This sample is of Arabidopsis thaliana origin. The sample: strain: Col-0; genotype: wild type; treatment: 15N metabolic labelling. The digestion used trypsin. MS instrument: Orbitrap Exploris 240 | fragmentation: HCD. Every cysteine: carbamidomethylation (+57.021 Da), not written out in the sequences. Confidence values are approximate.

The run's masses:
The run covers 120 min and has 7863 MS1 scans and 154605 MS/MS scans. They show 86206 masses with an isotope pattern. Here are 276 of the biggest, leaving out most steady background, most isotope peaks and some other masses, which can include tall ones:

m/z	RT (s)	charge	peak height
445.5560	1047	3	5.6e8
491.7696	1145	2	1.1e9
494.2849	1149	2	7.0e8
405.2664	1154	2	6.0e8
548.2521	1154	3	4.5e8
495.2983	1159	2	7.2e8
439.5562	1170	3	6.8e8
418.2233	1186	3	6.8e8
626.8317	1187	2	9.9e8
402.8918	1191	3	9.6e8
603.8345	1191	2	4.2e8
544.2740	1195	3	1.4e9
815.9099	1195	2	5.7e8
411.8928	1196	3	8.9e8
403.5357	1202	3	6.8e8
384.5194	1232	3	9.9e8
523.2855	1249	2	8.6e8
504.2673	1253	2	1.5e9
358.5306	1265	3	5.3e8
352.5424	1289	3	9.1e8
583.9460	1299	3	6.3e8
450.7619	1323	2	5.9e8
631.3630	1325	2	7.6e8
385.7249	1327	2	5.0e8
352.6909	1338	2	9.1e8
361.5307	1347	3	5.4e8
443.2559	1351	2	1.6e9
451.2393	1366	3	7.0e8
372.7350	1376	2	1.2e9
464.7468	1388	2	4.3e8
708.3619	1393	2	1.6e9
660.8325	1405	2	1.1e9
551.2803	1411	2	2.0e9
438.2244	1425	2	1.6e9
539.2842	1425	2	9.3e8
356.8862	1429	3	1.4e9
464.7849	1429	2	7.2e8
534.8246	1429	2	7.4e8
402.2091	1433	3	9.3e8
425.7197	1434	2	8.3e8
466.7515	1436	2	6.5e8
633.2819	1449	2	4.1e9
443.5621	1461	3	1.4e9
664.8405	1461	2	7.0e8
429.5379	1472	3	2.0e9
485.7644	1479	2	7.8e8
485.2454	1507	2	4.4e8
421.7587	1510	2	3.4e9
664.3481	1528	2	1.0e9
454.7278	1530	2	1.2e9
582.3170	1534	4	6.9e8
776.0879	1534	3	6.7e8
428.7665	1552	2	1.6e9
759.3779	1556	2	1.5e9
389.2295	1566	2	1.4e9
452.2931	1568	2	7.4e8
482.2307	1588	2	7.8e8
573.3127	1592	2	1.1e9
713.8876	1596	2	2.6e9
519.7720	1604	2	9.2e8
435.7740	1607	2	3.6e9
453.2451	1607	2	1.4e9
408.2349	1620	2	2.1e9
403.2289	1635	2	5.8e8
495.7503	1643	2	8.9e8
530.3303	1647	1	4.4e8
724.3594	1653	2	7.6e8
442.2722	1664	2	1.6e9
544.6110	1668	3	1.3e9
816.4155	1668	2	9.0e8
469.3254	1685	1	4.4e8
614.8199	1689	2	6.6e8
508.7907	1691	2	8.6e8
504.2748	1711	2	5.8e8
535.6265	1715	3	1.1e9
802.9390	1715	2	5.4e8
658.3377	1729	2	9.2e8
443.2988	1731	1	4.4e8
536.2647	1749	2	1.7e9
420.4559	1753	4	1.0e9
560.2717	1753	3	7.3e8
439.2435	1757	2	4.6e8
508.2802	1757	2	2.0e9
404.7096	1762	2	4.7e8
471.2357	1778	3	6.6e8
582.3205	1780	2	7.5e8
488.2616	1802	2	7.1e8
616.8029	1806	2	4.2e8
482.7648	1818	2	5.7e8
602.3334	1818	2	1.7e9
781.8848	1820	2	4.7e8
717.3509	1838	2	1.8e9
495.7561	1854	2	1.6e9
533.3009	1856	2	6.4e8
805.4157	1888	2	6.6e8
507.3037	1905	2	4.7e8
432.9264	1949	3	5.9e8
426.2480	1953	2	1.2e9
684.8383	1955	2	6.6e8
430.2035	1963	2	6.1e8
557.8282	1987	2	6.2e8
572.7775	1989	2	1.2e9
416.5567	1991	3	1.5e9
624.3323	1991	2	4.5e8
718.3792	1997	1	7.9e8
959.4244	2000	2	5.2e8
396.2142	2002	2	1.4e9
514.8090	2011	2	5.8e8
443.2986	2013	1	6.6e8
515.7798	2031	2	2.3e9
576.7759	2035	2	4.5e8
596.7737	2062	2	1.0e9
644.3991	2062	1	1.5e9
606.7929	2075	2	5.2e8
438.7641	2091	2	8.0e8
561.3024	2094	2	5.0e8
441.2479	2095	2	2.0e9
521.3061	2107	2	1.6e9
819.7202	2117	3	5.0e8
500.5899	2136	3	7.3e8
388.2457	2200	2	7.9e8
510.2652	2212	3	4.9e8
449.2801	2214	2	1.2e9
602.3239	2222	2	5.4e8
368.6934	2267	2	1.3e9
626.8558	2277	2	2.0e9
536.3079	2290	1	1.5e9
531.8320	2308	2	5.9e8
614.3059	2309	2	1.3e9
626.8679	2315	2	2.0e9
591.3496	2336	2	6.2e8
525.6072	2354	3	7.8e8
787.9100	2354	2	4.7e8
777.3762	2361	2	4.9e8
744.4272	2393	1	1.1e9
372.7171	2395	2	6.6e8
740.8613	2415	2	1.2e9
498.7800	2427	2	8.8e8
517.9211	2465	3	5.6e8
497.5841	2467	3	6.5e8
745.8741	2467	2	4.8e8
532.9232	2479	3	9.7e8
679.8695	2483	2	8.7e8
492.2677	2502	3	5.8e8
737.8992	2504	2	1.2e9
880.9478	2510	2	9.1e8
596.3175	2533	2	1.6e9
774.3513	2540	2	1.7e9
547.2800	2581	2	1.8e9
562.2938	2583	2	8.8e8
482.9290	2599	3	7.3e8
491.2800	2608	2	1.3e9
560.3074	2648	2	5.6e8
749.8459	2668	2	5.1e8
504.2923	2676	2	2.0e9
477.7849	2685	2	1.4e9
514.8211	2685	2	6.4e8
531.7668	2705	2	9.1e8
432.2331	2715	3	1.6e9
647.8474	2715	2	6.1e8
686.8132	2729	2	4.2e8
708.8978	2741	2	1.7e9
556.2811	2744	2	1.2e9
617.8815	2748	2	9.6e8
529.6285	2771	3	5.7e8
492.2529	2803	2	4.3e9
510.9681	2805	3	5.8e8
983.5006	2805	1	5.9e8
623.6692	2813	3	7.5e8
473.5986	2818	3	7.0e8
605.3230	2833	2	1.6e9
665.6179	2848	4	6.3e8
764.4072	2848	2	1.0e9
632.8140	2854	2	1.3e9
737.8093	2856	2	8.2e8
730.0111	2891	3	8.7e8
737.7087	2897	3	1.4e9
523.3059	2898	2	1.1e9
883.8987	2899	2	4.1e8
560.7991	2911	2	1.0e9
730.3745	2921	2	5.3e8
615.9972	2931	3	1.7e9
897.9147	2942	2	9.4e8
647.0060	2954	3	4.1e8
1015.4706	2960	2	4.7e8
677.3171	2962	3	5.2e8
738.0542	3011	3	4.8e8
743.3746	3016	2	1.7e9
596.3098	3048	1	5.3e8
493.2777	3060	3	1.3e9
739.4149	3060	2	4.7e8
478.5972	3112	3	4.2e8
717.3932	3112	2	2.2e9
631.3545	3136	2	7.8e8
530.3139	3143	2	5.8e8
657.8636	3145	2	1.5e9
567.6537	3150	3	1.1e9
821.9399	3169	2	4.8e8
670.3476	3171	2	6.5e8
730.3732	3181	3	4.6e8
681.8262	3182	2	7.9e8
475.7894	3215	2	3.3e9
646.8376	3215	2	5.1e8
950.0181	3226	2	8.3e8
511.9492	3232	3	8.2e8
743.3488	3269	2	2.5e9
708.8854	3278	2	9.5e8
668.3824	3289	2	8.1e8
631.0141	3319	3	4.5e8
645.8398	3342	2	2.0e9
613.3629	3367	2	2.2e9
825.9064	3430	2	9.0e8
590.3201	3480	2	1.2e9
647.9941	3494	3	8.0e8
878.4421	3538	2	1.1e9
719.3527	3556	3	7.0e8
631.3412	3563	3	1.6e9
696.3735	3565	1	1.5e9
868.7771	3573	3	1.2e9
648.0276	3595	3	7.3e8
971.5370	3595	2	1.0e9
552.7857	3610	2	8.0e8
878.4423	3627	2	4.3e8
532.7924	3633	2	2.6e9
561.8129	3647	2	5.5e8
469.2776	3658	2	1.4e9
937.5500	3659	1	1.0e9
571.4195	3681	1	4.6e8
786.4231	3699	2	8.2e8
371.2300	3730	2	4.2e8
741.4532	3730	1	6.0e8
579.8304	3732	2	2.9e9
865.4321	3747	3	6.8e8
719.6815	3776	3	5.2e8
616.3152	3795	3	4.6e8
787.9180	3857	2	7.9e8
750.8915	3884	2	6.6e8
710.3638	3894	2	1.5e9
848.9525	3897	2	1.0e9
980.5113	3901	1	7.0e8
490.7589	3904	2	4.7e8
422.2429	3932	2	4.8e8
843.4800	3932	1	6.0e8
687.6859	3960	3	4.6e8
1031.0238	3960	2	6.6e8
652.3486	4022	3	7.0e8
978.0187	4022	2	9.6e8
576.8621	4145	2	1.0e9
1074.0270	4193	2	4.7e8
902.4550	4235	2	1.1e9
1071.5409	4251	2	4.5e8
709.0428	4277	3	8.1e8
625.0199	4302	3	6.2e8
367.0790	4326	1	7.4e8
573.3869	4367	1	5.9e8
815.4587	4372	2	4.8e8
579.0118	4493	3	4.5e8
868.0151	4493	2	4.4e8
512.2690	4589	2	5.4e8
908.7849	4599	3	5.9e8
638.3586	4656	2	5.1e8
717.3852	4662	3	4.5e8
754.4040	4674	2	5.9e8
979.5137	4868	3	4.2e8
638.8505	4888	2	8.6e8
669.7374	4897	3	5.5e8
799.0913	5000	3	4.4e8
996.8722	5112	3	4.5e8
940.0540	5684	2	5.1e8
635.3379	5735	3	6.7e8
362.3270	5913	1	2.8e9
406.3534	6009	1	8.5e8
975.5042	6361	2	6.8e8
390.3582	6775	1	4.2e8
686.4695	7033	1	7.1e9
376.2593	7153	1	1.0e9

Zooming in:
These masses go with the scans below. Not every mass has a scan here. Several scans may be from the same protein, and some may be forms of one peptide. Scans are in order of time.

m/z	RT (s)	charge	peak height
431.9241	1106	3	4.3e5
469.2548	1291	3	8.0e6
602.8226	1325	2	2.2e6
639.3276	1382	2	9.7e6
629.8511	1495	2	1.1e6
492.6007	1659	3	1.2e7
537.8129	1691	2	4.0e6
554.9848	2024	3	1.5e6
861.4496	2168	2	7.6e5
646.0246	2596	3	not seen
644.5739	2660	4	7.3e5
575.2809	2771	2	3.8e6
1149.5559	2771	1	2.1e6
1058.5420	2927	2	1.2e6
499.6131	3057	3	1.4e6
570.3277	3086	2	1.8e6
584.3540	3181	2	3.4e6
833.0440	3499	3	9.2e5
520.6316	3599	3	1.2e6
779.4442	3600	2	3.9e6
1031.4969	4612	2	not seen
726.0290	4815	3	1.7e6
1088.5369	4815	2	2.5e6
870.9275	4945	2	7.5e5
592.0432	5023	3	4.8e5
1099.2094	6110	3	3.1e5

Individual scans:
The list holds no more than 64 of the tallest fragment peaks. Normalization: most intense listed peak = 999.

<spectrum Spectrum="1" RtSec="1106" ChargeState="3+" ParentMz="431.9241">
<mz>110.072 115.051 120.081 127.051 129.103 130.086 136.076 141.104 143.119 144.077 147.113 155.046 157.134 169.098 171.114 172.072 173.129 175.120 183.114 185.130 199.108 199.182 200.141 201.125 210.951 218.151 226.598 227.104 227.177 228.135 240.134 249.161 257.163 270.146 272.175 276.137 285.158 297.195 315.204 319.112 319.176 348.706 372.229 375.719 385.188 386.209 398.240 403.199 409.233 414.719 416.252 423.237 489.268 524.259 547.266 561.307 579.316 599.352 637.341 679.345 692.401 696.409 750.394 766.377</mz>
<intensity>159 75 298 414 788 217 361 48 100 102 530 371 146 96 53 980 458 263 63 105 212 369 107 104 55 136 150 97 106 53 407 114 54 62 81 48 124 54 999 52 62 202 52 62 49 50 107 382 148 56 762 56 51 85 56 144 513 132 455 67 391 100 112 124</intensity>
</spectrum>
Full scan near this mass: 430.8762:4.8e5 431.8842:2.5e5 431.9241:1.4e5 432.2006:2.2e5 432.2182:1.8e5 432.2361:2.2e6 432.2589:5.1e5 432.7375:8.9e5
Peak labels:
147.113: y1 +K
599.352: y5
696.409: y6 +P
348.706: y6++
200.141: b2 +KA
297.195: b3 +P
249.161: b5++ +VT
129.103: y1-H2O
130.086: y1-NH3
183.114: b2-NH3
Candidates:
1) KAPVTTPPLQNK (probable, 90%)
From: AT5g04600/T32M21_200 (T32M21_200, Q9LZ65)

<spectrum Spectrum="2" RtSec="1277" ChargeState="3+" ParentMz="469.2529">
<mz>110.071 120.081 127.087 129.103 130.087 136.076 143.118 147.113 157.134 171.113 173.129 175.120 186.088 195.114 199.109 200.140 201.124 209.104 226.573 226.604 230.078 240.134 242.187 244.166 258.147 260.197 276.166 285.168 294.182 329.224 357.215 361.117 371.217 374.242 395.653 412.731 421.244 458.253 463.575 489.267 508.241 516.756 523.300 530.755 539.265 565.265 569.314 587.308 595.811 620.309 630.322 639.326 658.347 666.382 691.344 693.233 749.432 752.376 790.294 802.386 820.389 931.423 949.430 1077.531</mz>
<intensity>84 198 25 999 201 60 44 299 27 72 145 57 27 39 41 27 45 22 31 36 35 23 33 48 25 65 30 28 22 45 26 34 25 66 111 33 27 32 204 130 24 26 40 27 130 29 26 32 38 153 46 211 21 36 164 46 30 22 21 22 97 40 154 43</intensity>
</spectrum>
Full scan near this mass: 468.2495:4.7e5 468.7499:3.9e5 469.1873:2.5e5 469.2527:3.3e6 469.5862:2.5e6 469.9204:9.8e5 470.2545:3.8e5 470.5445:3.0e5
Peak labels:
147.113: y1 +K
260.197: y2 +L
374.242: y3 +N
489.267: y4 +D
620.309: y5 +M
691.344: y6 +A
820.389: y7 +E
949.430: y8 +E
1077.531: y9 +K
539.265: y9++
595.811: y10++ +L
639.326: y11++ +S
329.224: b3 +KSL
516.756: b9++
630.322: b11++ +NL
129.103: y1-H2O
130.087: y1-NH3
242.187: y2-H2O
357.215: y3-NH3
802.386: y7-H2O
931.423: y8-H2O
530.755: y9-NH3++
199.109: b2-NH3
285.168: b5-NH3++
508.241: b9-NH3++
565.265: b10-NH3++
463.575: precursor-NH3+++
173.129: int. SL-CO
201.124: int. SL
230.078: int. DN
240.134: int. KE-H2O
258.147: int. KE
361.117: int. MDN
Candidates:
1) KSLKEEAMDNLK (confident, 99%)
From: Transmembrane protein (Q8L954)

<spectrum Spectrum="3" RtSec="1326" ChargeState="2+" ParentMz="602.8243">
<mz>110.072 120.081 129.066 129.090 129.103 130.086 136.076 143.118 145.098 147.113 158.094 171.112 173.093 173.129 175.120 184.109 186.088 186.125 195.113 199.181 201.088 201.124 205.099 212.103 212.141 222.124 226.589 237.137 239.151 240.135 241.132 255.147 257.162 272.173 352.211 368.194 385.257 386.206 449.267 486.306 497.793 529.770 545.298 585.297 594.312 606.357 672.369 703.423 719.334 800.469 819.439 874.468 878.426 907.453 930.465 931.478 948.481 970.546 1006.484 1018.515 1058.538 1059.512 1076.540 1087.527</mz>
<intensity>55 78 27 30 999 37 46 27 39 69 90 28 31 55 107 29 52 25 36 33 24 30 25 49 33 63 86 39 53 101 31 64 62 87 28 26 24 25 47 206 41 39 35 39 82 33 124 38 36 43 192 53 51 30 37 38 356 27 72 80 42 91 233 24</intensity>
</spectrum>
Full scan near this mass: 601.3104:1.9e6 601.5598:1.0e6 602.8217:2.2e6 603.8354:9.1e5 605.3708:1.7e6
Peak labels:
175.120: y1 +R
272.173: y2 +P
385.257: y3 +L
486.306: y4 +T
672.369: y6 +AD
819.439: y7 +F
948.481: y8 +E
1076.540: y9 +Q
257.162: b2 +KQ
386.206: b3 +E
719.334: b6 +FAD
158.094: y1-NH3
255.147: y2-NH3
930.465: y8-H2O
1058.538: y9-H2O
1059.512: y9-NH3
529.770: y9-H2O++
239.151: b2-H2O
240.135: b2-NH3
368.194: b3-H2O
594.312: precursor-NH3++
120.081: Imm-F
Candidates:
1) KQEFADTLPR (confident, 99%)
From: Cytochrome c biogenesis protein CCS1, chloroplastic (CCS1, Q9XIA4)

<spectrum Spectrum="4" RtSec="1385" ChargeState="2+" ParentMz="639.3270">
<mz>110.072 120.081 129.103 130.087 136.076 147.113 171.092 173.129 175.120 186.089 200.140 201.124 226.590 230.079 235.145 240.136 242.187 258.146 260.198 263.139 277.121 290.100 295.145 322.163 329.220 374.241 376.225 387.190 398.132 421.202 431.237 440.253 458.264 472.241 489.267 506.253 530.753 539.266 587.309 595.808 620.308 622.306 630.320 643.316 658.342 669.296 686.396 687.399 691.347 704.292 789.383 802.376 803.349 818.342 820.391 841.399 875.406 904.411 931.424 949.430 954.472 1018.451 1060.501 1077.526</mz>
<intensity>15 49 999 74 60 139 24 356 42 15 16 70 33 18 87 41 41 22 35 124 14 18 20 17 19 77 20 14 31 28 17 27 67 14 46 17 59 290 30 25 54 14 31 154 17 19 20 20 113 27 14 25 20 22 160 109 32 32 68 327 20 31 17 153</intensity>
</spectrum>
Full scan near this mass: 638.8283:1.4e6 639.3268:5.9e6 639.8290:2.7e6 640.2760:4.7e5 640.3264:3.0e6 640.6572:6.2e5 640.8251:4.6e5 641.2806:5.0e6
Relative to scan 2, the neutral mass is about 128.10 Da lighter. Shared peaks include that scan's y4, y5, y6, y7, y8, y9, y9++ and y10++. Shifted by that mass: that scan's b3 to 201.124 (b2 here).
Peak labels:
147.113: y1 +K
260.198: y2 +L
374.241: y3 +N
489.267: y4 +D
620.308: y5 +M
691.347: y6 +A
820.391: y7 +E
949.430: y8 +E
1077.526: y9 +K
539.266: y9++
595.808: y10++ +L
201.124: b2 +SL
329.220: b3 +K
458.264: b4 +E
587.309: b5 +E
658.342: b6 +A
789.383: b7 +M
904.411: b8 +D
1018.451: b9 +N
129.103: y1-H2O
130.087: y1-NH3
242.187: y2-H2O
472.241: y4-NH3
802.376: y7-H2O
931.424: y8-H2O
1060.501: y9-NH3
530.753: y9-NH3++
440.253: b4-H2O
173.129: a2
630.320: precursor-H2O++
230.079: int. DN
240.136: int. KE-H2O
258.146: int. KE
387.190: int. KEE
Candidates:
1) SLKEEAMDNLK (confident, 99%)
From: Transmembrane protein (Q8L954)

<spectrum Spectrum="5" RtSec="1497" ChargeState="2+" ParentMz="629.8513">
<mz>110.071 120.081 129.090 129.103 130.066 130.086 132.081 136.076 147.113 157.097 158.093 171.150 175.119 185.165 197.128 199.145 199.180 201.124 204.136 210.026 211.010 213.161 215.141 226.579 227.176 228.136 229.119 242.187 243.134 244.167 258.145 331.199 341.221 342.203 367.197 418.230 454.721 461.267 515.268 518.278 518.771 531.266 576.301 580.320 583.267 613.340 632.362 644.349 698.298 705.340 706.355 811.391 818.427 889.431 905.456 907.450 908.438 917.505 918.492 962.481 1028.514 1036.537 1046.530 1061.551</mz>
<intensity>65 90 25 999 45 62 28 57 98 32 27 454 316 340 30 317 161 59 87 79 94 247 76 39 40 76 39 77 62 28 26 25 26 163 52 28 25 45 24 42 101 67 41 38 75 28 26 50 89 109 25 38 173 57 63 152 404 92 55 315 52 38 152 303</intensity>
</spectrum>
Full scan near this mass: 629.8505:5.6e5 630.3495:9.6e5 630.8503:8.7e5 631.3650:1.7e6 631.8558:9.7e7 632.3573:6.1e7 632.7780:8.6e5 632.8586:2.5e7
Peak labels:
147.113: y1 +K
204.136: y2 +G
461.267: y4 +KE
576.301: y5 +D
705.340: y6 +E
818.427: y7 +L
917.505: y8 +V
1046.530: y9 +E
580.320: y10++ +L
213.161: b2 +VL
342.203: b3 +E
129.103: y1-H2O
130.086: y1-NH3
1028.514: y9-H2O
515.268: y9-NH3++
185.165: a2
Candidates:
1) VLEVLEDKEGK (confident, 99%)
From: Protein STRICTOSIDINE SYNTHASE-LIKE 10 (SSL10, Q4V3D9)

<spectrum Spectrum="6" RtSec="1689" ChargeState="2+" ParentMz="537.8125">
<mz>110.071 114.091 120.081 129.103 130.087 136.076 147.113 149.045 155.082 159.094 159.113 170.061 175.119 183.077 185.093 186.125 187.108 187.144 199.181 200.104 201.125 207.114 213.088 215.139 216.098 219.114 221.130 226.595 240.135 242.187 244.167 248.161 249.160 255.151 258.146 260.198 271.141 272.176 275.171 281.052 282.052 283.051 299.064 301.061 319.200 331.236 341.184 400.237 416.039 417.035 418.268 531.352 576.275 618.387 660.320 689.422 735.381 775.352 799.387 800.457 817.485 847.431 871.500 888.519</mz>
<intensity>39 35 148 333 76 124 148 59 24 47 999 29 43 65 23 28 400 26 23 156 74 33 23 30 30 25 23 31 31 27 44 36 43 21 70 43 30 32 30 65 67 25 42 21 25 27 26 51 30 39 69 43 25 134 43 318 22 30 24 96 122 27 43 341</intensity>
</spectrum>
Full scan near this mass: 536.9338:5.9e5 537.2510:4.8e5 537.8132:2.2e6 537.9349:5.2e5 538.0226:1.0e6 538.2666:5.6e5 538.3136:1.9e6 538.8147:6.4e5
Peak labels:
147.113: y1 +K
260.198: y2 +L
331.236: y3 +A
418.268: y4 +S
531.352: y5 +L
618.387: y6 +S
689.422: y7 +A
817.485: y8 +Q
888.519: y9 +A
187.108: b2 +SV
258.146: b3 +A
129.103: y1-H2O
130.087: y1-NH3
242.187: y2-H2O
800.457: y8-NH3
400.237: y8-H2O++
871.500: y9-NH3
240.135: b3-H2O
159.113: a2
200.104: int. AQ
201.125: int. SL
271.141: int. AQA
Candidates:
1) SVAQASLSALK (confident, 99%)
From: Probable inactive shikimate kinase like 2, chloroplastic (SKL2, O82290)

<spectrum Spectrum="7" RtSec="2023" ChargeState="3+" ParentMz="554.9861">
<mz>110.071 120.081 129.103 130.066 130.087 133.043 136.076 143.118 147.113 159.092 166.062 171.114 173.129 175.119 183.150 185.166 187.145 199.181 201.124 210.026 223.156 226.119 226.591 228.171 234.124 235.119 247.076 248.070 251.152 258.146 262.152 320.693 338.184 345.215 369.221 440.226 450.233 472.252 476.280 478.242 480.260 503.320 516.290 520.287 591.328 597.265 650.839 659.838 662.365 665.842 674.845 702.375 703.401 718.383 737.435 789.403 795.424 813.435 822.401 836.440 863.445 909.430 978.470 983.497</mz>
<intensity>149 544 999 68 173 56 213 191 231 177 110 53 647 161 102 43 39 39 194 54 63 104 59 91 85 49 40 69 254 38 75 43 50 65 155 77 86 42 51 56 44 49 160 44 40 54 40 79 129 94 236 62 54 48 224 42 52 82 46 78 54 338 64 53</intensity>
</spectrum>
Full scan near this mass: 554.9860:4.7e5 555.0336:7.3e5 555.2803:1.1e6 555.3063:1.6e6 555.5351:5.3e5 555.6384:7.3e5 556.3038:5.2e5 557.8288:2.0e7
Peak labels:
147.113: y1 +K
503.320: y5
320.693: y6++ +H
737.435: y7 +P
369.221: y7++
251.152: b2 +LH
338.184: b3 +S
813.435: b8
702.375: b14++
129.103: y1-H2O
130.087: y1-NH3
795.424: b8-H2O
223.156: a2
478.242: int. PHATA
591.328: int. PHATAI
110.071: Imm-H
120.081: Imm-F
Candidates:
1) LHSLFTGGIPHATAIK (confident, 99%)
From: Protein STRICTOSIDINE SYNTHASE-LIKE 10 (SSL10, Q4V3D9)

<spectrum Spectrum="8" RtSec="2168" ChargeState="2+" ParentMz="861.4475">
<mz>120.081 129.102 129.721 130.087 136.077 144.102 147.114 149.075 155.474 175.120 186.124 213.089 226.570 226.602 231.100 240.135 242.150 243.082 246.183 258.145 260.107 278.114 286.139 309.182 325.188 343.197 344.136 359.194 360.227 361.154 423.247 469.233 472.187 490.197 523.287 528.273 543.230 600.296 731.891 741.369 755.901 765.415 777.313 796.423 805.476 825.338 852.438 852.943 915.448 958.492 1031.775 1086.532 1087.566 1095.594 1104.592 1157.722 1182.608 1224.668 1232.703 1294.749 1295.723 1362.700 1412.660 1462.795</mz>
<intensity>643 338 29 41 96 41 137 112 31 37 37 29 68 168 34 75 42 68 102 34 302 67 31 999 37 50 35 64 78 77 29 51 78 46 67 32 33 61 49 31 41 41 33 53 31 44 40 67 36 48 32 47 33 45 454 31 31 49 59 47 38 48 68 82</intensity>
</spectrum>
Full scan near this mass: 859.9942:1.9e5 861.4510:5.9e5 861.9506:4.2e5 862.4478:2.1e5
Peak labels:
147.114: y1 +K
246.183: y2 +V
360.227: y3 +N
523.287: y4 +Y
765.415: y6 +EL
1104.592: y9 +PLE
1232.703: y10 +K
1462.795: y12 +TE
731.891: y12++
260.107: b2 +MQ
361.154: b3 +T
490.197: b4 +E
1086.532: b9
600.296: b10++ +L
129.102: y1-H2O
130.087: y1-NH3
343.197: y3-NH3
1087.566: y9-NH3
243.082: b2-NH3
472.187: b4-H2O
852.438: precursor-H2O++
852.943: precursor-NH3++
359.194: int. TEK
469.233: int. PLEE
136.077: Imm-Y
Candidates:
1) MQTEKPLEELYNVK (confident, 99%)
From: (S)-ureidoglycine aminohydrolase cupin domain-containing protein (Q8LCZ1)

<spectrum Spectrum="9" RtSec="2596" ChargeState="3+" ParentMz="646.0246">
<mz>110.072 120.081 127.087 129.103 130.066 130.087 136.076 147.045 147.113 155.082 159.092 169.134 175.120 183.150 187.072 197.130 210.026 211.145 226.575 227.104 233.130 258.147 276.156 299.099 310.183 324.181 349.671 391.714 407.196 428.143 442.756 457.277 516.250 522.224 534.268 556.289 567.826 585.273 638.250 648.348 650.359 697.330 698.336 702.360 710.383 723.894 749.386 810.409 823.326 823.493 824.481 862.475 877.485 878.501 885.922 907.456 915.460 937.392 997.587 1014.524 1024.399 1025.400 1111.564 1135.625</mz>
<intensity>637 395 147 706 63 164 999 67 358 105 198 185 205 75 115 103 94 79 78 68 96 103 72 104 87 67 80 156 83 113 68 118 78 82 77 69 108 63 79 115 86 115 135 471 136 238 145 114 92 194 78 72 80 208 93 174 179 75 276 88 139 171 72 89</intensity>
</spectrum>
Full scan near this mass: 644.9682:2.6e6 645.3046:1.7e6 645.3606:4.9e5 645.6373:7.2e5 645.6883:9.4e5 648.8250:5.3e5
Peak labels:
147.113: y1 +K
457.277: y4 +PNV
915.460: y9
1014.524: y10 +V
1111.564: y11 +P
556.289: y11++
710.383: b6
129.103: y1-H2O
130.087: y1-NH3
120.081: Imm-F
136.076: Imm-Y
Candidates:
1) KLYGTFLPVGDTNAPNVK via the M+2 peak (probable, 85%)
From: Cytochrome c biogenesis protein CCS1, chloroplastic (CCS1, Q9XIA4)

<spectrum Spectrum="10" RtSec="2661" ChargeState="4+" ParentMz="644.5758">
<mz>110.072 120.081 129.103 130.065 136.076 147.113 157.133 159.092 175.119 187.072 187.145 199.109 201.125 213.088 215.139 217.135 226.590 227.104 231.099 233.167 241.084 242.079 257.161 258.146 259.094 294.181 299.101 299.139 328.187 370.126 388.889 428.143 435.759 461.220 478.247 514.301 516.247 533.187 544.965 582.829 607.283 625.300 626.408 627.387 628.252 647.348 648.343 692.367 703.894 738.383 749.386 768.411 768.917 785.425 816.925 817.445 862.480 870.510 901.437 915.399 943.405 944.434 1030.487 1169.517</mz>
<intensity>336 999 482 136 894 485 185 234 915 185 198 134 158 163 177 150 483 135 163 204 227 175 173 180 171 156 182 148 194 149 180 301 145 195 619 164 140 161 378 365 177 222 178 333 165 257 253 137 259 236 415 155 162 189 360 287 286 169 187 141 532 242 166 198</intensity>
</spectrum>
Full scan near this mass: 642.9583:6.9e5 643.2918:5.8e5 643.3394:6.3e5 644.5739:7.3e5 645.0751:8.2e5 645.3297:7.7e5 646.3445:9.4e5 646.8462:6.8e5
Peak labels:
175.119: y1 +R
514.301: y9++
582.829: y10++ +H
388.889: y10+++
647.348: y11++ +E
703.894: y12++ +L
768.411: y13++ +E
816.925: y14++ +P
544.965: y14+++
241.084: b2 +[Gln->pyro-Glu]-QE
628.252: b5 +CAR
943.405: b8 +PFA
1169.517: b10 +PE
213.088: a2
110.072: Imm-H
120.081: Imm-F
768.917: y13++ isotope
Candidates:
1) [Gln->pyro-Glu]-QECARPFAPELEHVCGRPLGLR (probable, 90%)
From: Protein STRICTOSIDINE SYNTHASE-LIKE 10 (SSL10, Q4V3D9)

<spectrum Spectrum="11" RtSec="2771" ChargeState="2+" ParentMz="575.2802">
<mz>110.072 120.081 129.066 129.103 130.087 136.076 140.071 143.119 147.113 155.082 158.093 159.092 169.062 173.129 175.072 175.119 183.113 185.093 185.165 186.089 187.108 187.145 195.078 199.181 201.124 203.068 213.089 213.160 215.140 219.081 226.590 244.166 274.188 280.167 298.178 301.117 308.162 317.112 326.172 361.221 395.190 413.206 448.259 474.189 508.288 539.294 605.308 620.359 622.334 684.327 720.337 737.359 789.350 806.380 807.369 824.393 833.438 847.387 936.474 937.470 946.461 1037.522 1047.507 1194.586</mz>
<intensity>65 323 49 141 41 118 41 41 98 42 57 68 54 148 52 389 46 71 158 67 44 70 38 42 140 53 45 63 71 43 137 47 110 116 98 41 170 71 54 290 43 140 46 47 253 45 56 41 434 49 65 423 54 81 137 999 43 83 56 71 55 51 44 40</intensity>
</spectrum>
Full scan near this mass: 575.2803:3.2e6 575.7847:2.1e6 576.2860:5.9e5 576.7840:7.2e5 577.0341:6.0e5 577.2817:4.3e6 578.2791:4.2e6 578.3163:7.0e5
Peak labels:
175.119: y1 +R
274.188: y2 +V
361.221: y3 +S
508.288: y4 +F
622.334: y5 +N
737.359: y6 +D
824.393: y7 +S
937.470: y8 +I
213.089: b2 +[Gln->pyro-Glu]-QT
326.172: b3 +I
413.206: b4 +S
789.350: b7 +DNF
158.093: y1-NH3
605.308: y5-NH3
720.337: y6-NH3
806.380: y7-H2O
807.369: y7-NH3
195.078: b2-H2O
308.162: b3-H2O
395.190: b4-H2O
185.093: a2
298.178: a3
173.129: int. IS-CO
175.072: int. SD-CO
183.113: int. IS-H2O
187.108: int. SV
187.145: int. TI-CO
201.124: int. IS
203.068: int. SD
215.140: int. TI
317.112: int. SDN
120.081: Imm-F
Candidates:
1) [Gln->pyro-Glu]-QTISDNFSVR (confident, 99%)
From: Transmembrane protein (Q8L954)
Probably mixed in: GQDMVFTVYGEHWR [z=3] - b2 186.089, b3 301.117, y5 684.327, y6 847.387, y7 946.461, y8 1047.507

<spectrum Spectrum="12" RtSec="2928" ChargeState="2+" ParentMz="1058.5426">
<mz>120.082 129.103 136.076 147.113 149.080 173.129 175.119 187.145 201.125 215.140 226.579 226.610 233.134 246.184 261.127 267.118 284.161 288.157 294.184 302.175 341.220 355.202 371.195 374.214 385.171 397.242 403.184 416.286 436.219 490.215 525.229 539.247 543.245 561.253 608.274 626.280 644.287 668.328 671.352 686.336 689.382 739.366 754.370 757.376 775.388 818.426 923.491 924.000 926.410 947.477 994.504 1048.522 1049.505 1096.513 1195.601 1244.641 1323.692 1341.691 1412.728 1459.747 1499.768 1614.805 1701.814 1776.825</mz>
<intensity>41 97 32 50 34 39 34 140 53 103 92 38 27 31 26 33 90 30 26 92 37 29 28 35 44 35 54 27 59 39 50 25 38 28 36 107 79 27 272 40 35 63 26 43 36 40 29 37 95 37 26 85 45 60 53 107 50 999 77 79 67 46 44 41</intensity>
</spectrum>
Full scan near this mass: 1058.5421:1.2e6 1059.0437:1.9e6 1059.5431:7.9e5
Peak labels:
147.113: y1 +K
246.184: y2 +V
416.286: y4 +GI
689.382: y7 +TGD
818.426: y8 +E
947.477: y9 +E
1048.522: y10 +T
1244.641: y12 +PV
1341.691: y13 +P
671.352: y13++
1412.728: y14 +A
1499.768: y15 +S
1614.805: y16 +D
1701.814: y17 +S
215.140: b2 +TI
302.175: b3 +S
775.388: b8
129.103: y1-H2O
1323.692: y13-H2O
284.161: b3-H2O
397.242: b4-H2O
686.336: b7-H2O
757.376: b8-H2O
187.145: a2
173.129: int. IS-CO
201.125: int. IS
288.157: int. SLS
294.184: int. PPV
403.184: int. SLSD
Candidates:
1) TISLSDSAPPVTEETGDGIVK (confident, 99%)
From: Cytochrome c biogenesis protein CCS1, chloroplastic (CCS1, Q9XIA4)

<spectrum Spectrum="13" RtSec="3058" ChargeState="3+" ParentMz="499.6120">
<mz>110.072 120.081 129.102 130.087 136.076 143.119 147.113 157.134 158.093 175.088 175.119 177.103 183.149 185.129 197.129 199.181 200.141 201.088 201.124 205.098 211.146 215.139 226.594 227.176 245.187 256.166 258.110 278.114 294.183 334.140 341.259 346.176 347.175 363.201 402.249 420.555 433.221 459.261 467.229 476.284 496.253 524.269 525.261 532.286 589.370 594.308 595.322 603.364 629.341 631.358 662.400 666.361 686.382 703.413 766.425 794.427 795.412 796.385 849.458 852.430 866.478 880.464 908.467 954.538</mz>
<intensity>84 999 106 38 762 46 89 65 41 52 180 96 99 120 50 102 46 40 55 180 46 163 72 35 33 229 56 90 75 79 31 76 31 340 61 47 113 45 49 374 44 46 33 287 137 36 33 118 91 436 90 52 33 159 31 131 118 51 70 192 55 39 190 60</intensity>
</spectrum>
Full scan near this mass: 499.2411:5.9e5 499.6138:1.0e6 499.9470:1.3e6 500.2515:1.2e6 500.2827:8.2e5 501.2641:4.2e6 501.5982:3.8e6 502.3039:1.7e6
Peak labels:
175.119: y1 +R
363.201: y3 +ST
476.284: y4 +L
589.370: y5 +L
703.413: y6 +N
866.478: y7 +Y
433.221: b3 +RFE
532.286: b4 +V
631.358: b5 +V
794.427: b6 +Y
908.467: b7 +N
158.093: y1-NH3
346.176: y3-NH3
459.261: y4-NH3
686.382: y6-NH3
849.458: y7-NH3
603.364: a5
766.425: a6
199.181: int. LL-CO
201.124: int. LS
227.176: int. LL
278.114: int. YN
120.081: Imm-F
136.076: Imm-Y
Candidates:
1) RFEVVYNLLSTR (confident, 99%)
From: NADH dehydrogenase [ubiquinone] iron-sulfur protein 3 (NAD9, Q95748)

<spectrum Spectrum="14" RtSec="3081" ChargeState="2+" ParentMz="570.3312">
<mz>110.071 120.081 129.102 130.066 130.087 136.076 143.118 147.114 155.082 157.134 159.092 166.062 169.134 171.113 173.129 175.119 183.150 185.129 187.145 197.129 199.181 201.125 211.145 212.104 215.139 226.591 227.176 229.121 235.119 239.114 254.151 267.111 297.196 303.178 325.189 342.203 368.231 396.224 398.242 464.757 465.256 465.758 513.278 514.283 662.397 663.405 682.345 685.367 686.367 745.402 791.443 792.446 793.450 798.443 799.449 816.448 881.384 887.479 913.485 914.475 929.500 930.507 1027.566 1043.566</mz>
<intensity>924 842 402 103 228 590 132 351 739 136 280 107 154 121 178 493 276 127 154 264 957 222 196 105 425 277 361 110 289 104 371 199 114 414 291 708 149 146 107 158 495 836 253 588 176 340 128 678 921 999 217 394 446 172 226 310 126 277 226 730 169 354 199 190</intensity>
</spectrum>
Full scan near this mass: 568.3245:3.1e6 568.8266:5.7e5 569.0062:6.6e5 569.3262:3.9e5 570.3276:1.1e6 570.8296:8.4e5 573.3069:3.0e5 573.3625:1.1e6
Peak labels:
175.119: y1 +R
303.178: y2 +Q
685.367: y6
798.443: y7 +L
913.485: y8 +D
227.176: b2 +LI
342.203: b3 +D
513.278: y4-H2O
199.181: a2
Candidates:
1) LIDLPGLDQR (likely, 65%)
From: Dynamin-2B (DRP2B, Q9LQ55), if the peptide is right

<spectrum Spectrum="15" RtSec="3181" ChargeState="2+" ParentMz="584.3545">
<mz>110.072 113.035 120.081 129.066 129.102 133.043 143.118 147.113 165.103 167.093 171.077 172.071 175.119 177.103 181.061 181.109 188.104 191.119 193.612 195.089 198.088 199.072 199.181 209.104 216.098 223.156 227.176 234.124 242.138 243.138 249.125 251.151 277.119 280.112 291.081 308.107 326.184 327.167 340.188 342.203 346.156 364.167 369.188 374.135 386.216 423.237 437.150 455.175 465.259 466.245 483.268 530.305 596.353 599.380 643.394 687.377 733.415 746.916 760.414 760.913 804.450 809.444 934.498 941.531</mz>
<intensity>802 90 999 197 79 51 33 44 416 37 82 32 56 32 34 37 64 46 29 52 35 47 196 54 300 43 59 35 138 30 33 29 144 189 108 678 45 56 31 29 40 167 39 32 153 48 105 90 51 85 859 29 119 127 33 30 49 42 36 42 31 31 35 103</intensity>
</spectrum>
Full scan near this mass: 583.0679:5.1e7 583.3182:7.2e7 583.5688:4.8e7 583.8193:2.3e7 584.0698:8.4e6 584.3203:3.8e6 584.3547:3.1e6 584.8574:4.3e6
Peak labels:
147.113: y1 +K
599.380: y5
941.531: y8 +DQV
227.176: b2 +LL
342.203: b3 +D
129.102: y1-H2O
199.181: a2
Candidates:
1) LLDQVPELIK (probable, 90%)
From: Cytochrome c biogenesis protein CCS1, chloroplastic (CCS1, Q9XIA4)
Probably mixed in: TNFGIGHSIKDLLEAHIPPGGR [z=4] - y1 175.119, b2 216.098, y4 386.216, y5 483.268, y6 596.353, y7 733.415, y8 804.450

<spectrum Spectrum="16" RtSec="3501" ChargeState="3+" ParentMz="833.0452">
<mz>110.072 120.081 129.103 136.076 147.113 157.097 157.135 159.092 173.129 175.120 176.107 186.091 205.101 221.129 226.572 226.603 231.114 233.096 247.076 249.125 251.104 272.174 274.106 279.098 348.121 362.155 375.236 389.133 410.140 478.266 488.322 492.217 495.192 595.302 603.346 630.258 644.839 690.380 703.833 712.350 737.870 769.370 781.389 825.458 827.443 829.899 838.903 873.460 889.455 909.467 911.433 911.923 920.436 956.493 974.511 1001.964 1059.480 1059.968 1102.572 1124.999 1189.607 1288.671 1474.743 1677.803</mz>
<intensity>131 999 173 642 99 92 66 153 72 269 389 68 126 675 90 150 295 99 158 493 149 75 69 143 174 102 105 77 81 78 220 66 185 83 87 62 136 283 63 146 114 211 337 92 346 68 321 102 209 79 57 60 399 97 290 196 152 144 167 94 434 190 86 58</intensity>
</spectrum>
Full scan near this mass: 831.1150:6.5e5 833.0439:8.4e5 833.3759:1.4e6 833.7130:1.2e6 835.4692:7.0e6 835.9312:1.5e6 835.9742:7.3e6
Peak labels:
175.120: y1 +R
375.236: y3 +SL
488.322: y4 +L
603.346: y5 +D
690.380: y6 +S
827.443: y7 +H
974.511: y8 +F
1102.572: y9 +Q
1189.607: y10 +S
595.302: y10++
1288.671: y11 +V
644.839: y11++
1474.743: y13 +GE
737.870: y13++
781.389: y14++ +S
838.903: y15++ +D
920.436: y16++ +Y
1001.964: y17++ +Y
1059.480: y18++ +D
1124.999: y19++ +M
249.125: b2 +FT
495.192: b4 +MD
956.493: y8-H2O
829.899: y15-H2O++
911.433: y16-H2O++
911.923: y16-NH3++
231.114: b2-H2O
362.155: b3-H2O
221.129: a2
205.101: int. TM-CO
233.096: int. TM
247.076: int. MD
251.104: int. DY-CO
274.106: int. SGE
279.098: int. DY
348.121: int. TMD
389.133: int. DSGE
410.140: int. MDY
110.072: Imm-H
120.081: Imm-F
136.076: Imm-Y
Candidates:
1) FTMDYYDSGEVSQFHSDLSLR (confident, 99%)
From: Cytochrome c biogenesis protein CCS1, chloroplastic (CCS1, Q9XIA4)

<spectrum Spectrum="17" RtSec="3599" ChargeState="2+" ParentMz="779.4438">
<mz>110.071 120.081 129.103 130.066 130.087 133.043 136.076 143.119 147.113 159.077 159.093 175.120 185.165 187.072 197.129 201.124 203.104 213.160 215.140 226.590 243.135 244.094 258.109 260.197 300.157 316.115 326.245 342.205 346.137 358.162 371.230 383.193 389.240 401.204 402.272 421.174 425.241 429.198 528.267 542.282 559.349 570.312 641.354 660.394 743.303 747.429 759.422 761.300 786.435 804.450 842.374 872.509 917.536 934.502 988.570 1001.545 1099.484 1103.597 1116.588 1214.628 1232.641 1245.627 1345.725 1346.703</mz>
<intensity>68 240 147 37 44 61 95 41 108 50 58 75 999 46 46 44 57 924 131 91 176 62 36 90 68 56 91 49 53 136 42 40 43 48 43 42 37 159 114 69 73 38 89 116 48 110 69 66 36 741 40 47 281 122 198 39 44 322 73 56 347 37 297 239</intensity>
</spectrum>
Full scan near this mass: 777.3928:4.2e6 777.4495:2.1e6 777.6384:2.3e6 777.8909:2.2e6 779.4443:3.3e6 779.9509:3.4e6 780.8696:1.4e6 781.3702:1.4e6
Peak labels:
147.113: y1 +K
260.197: y2 +L
389.240: y3 +E
559.349: y5 +GL
660.394: y6 +T
747.429: y7 +S
804.450: y8 +G
917.536: y9 +I
988.570: y10 +A
1103.597: y11 +D
1232.641: y12 +E
1345.725: y13 +I
213.160: b2 +IV
326.245: b3 +I
570.312: b5 +ED
641.354: b6 +A
129.103: y1-H2O
130.087: y1-NH3
371.230: y3-H2O
786.435: y8-H2O
1214.628: y12-H2O
185.165: a2
159.077: int. TG
187.072: int. DA
215.140: int. IE-CO
243.135: int. IE
300.157: int. DAI
316.115: int. EDA
342.205: int. VIE
358.162: int. IED
401.204: int. TGLE
429.198: int. IEDA
Candidates:
1) IVIEDAIGSTGLELK (confident, 99%)
From: Cytochrome c biogenesis protein CCS1, chloroplastic (CCS1, Q9XIA4)

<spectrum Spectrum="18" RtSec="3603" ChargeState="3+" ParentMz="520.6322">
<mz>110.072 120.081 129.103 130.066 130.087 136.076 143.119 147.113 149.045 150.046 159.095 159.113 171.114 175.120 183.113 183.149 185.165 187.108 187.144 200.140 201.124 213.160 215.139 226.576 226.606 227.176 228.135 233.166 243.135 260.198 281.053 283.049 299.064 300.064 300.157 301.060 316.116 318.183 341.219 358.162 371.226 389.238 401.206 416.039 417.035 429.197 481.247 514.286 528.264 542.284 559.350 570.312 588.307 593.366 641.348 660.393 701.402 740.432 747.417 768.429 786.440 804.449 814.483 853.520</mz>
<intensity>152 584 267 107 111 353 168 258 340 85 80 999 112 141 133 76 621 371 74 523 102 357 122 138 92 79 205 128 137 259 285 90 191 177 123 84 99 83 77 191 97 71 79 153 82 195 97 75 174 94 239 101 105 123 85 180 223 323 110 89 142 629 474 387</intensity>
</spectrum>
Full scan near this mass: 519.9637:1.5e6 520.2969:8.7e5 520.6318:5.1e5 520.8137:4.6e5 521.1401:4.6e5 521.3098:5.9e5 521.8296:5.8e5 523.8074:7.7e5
Peak labels:
147.113: y1 +K
260.198: y2 +L
389.238: y3 +E
559.350: y5 +GL
660.393: y6 +T
747.417: y7 +S
804.449: y8 +G
213.160: b2 +IV
570.312: b5 +IED
641.348: b6 +A
129.103: y1-H2O
130.087: y1-NH3
371.226: y3-H2O
786.440: y8-H2O
185.165: a2
514.286: precursor-NH3+++
300.157: int. DAI
316.116: int. EDA
358.162: int. IED
401.206: int. TGLE
429.197: int. IEDA
Candidates:
1) IVIEDAIGSTGLELK via the M+2 peak (confident, 99%)
From: Cytochrome c biogenesis protein CCS1, chloroplastic (CCS1, Q9XIA4)

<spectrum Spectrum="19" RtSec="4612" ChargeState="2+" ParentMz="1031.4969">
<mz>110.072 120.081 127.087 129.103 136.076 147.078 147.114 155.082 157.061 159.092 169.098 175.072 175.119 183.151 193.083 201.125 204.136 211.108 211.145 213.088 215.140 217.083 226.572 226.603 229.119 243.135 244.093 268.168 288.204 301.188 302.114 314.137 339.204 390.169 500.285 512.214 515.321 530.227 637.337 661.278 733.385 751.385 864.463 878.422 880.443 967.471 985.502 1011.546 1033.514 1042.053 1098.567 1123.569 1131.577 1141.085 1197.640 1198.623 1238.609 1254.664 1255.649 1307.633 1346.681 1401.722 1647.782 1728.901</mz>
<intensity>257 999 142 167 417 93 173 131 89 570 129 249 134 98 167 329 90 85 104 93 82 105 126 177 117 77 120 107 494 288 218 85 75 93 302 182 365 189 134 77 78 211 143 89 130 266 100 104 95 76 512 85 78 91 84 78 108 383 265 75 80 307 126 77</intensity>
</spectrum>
Peak labels:
175.119: y1 +R
288.204: y2 +L
500.285: y4 +PD
637.337: y5 +H
751.385: y6 +N
864.463: y7 +I
1011.546: y8 +F
1098.567: y9 +S
1197.640: y10 +V
1254.664: y11 +G
1401.722: y12 +F
1647.782: y14 +DM
229.119: b2 +EV
530.227: b4 +WD
661.278: b5 +M
733.385: y6-H2O
211.108: b2-H2O
512.214: b4-H2O
201.125: a2
213.088: int. PD
302.114: int. WD
110.072: Imm-H
120.081: Imm-F
159.092: Imm-W
Candidates:
1) EVWDMFGVSFINHPDLR (confident, 99%)
From: NADH dehydrogenase [ubiquinone] iron-sulfur protein 3 (NAD9, Q95748)
Probably mixed in: YSVEQVGVTVEFYGGELNGVSYSDPATVK [z=3] - y1 147.114, y5 515.321, y8 880.443, y9 967.471, y11 1123.569

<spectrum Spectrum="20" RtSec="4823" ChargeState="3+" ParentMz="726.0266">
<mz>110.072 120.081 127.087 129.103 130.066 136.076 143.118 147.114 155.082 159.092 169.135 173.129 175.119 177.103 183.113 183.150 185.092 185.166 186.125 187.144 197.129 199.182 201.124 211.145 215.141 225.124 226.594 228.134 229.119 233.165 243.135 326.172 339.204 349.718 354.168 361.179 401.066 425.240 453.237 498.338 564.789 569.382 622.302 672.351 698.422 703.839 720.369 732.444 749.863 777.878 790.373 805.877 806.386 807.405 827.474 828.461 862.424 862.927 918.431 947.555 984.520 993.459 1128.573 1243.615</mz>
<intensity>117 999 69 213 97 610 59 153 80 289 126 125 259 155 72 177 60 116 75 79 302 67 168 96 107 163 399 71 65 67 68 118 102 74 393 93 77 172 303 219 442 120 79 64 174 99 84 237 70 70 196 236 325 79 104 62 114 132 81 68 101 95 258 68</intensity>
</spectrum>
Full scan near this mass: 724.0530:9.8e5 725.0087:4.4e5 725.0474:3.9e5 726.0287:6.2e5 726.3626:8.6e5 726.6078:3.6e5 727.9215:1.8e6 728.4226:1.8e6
Peak labels:
175.119: y1 +R
790.373: y7
918.431: y8 +Q
1128.573: y10 +PL
564.789: y10++
622.302: y11++ +D
703.839: y12++ +Y
805.877: y14++ +GF
862.424: y15++ +L
225.124: b2 +[Gln->pyro-Glu]-QI
354.168: b3 +E
453.237: b4 +V
197.129: a2
326.172: a3
425.240: a4
183.150: int. PL-CO
186.125: int. GK
201.124: int. EV-CO
211.145: int. PL
215.141: int. IE-CO
229.119: int. EV
243.135: int. IE
339.204: int. PLQ
120.081: Imm-F
136.076: Imm-Y
806.386: y14++ isotope
862.927: y15++ isotope
Candidates:
1) [Gln->pyro-Glu]-QIEVLGFYDPLQGKEDADR (confident, 99%)
From: Small ribosomal subunit protein bS16cy (RPS16-1, O65686)

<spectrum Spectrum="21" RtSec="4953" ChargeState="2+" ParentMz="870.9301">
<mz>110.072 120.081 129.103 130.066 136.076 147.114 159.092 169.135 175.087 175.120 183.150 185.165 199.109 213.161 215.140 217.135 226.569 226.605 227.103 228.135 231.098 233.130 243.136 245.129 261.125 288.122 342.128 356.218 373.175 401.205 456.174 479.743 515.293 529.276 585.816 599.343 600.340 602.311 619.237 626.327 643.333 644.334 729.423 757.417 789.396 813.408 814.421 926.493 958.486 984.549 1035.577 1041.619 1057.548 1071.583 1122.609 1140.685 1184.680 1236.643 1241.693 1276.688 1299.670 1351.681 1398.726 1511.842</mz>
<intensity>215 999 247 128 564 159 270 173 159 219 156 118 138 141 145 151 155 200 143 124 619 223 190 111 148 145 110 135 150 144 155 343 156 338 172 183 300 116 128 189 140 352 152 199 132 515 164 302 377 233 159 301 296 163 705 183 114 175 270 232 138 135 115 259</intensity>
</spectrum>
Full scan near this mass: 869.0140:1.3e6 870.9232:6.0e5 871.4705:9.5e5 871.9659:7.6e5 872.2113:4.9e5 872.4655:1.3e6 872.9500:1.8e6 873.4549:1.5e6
Peak labels:
175.120: y1 +R
813.408: y6
926.493: y7 +L
1122.609: y9 +PV
1236.643: y10 +N
1351.681: y11 +D
789.396: y13++ +PE
261.125: b2 +YP
619.237: b5 +EDN
233.130: a2
342.128: int. PED
456.174: int. PEDN
120.081: Imm-F
136.076: Imm-Y
159.092: Imm-W
Candidates:
1) YPEDNPVLGFFTWR (confident, 99%)
From: Cytochrome c biogenesis protein CCS1, chloroplastic (CCS1, Q9XIA4)

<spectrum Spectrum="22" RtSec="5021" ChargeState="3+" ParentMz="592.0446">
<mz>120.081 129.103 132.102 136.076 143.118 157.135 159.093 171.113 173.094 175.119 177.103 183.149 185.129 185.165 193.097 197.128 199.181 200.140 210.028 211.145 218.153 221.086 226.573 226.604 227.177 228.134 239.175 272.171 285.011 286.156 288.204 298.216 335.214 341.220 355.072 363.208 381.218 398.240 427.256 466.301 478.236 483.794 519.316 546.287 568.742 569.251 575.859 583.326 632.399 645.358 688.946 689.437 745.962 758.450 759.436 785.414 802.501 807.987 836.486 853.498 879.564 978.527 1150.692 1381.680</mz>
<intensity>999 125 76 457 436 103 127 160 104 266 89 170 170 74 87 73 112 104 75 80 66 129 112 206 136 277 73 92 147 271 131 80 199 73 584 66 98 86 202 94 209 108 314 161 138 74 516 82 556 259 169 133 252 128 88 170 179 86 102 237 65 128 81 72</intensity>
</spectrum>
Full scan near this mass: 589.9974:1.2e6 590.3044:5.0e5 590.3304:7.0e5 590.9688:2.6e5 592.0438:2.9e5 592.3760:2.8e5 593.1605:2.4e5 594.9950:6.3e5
Peak labels:
175.119: y1 +R
272.171: y2 +P
853.498: y7
427.256: y7++
483.794: y8++ +L
519.316: y9++ +A
1150.692: y10 +L
575.859: y10++
632.399: y11++ +I
688.946: y12++ +L
745.962: y13++ +N
802.501: y14++ +L
171.113: b2 +GL
398.240: b4 +LN
836.486: y7-NH3
381.218: b4-NH3
143.118: a2
341.220: int. LLN
Candidates:
1) GLLNLILALPTNLRPR (confident, 99%)
From: Glucose-methanol-choline oxidoreductase N-terminal domain-containing protein (At3g56060, A0A5S9XLF4)

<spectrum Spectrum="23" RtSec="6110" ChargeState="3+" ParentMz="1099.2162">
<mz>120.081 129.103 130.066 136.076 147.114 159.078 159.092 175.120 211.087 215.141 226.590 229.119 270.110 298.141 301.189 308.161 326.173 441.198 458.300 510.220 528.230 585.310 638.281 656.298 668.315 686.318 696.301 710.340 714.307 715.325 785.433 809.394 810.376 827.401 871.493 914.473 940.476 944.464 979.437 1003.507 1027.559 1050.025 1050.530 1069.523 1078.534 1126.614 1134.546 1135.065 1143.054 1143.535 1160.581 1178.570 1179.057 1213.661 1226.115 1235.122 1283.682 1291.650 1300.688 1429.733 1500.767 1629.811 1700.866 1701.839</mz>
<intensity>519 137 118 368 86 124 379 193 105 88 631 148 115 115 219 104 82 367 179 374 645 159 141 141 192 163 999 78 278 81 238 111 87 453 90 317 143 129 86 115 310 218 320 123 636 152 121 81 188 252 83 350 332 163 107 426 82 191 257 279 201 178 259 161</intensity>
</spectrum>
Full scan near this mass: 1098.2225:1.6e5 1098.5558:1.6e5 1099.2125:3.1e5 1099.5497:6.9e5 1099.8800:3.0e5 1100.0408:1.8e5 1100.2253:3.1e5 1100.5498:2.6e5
Peak labels:
175.120: y1 +R
585.310: y5
785.433: y7 +SL
914.473: y8 +E
1027.559: y9 +L
1126.614: y10 +V
1213.661: y11 +S
1300.688: y12 +S
1429.733: y13 +E
1500.767: y14 +A
1629.811: y15 +E
1700.866: y16 +A
1050.025: y20++
1078.534: y21++ +G
1143.054: y22++ +E
1178.570: y23++ +A
1235.122: y24++ +L
1291.650: y25++ +I
326.173: b3 +[Gln->pyro-Glu]-QTI
441.198: b4 +D
528.230: b5 +S
714.307: b6 +W
827.401: b7 +I
940.476: b8 +L
1283.682: y12-NH3
1069.523: y21-H2O++
1134.546: y22-NH3++
1226.115: y24-H2O++
308.161: b3-H2O
510.220: b5-H2O
696.301: b6-H2O
809.394: b7-H2O
810.376: b7-NH3
686.318: a6
215.141: int. TI
229.119: int. ID
270.110: int. GPD
159.092: Imm-W
1050.530: y20++ isotope
Candidates:
1) [Gln->pyro-Glu]-QTIDSWILAEGPDSVAEAESSVLESLSSHVR (confident, 99%)
From: Probable inactive shikimate kinase like 2, chloroplastic (SKL2, O82290)

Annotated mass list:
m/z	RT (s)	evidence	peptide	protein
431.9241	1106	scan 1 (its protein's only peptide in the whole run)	KAPVTTPPLQNK	AT5g04600/T32M21_200 (Q9LZ65) (rests on one peptide)
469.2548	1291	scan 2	KSLKEEAMDNLK	Transmembrane protein (Q8L954)
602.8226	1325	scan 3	KQEFADTLPR	CCS1
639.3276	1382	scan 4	SLKEEAMDNLK	Transmembrane protein (Q8L954)
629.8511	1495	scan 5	VLEVLEDKEGK	SSL10
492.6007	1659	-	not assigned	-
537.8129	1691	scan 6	SVAQASLSALK	SKL2
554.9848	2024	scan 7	LHSLFTGGIPHATAIK	SSL10
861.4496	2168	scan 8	MQTEKPLEELYNVK	(S)-ureidoglycine aminohydrolase cupin domain-containing protein (Q8LCZ1)
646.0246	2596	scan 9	KLYGTFLPVGDTNAPNVK via the M+2 peak	CCS1
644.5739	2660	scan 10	[Gln->pyro-Glu]-QECARPFAPELEHVCGRPLGLR	SSL10
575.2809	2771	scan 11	[Gln->pyro-Glu]-QTISDNFSVR	Transmembrane protein (Q8L954)
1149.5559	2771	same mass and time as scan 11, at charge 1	[Gln->pyro-Glu]-QTISDNFSVR	Transmembrane protein (Q8L954)
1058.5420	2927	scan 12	TISLSDSAPPVTEETGDGIVK	CCS1
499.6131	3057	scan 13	RFEVVYNLLSTR	NAD9
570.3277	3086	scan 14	LIDLPGLDQR (uncertain)	DRP2B, if the peptide is right
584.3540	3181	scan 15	LLDQVPELIK	CCS1
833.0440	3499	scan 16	FTMDYYDSGEVSQFHSDLSLR	CCS1
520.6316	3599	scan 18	IVIEDAIGSTGLELK via the M+2 peak	CCS1
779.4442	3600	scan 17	IVIEDAIGSTGLELK	CCS1
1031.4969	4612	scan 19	EVWDMFGVSFINHPDLR	NAD9
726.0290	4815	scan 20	[Gln->pyro-Glu]-QIEVLGFYDPLQGKEDADR	RPS16-1
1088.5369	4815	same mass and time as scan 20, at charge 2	[Gln->pyro-Glu]-QIEVLGFYDPLQGKEDADR	RPS16-1
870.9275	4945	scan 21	YPEDNPVLGFFTWR	CCS1
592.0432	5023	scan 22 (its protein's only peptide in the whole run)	GLLNLILALPTNLRPR	Glucose-methanol-choline oxidoreductase N-terminal domain-containing protein (A0A5S9XLF4) (rests on one peptide)
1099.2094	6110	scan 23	[Gln->pyro-Glu]-QTIDSWILAEGPDSVAEAESSVLESLSSHVR	SKL2

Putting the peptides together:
- Scans 2, 4 and 11: 3 peptides of Transmembrane protein (Q8L954). These scans cover residues 125-136 and 183-192 of its 266 residues.
- Scans 3, 9, 12, 15, 16, 17, 18 and 21: 7 peptides of Cytochrome c biogenesis protein CCS1, chloroplastic (CCS1, Q9XIA4). These scans cover residues 58-78, 144-157, 213-222, 320-340, 399-416, 456-470 and 528-537 of its 547 residues.
- Scans 5, 7 and 10: 3 peptides of Protein STRICTOSIDINE SYNTHASE-LIKE 10 (SSL10, Q4V3D9). These scans cover residues 99-120, 312-327 and 334-344 of its 374 residues.
- Scans 6 and 23: 2 peptides of Probable inactive shikimate kinase like 2, chloroplastic (SKL2, O82290). These scans cover residues 226-256 and 331-341 of its 387 residues.
- Scans 13 and 19: 2 peptides of NADH dehydrogenase [ubiquinone] iron-sulfur protein 3 (NAD9, Q95748). These scans cover residues 70-81 and 114-130 of its 190 residues.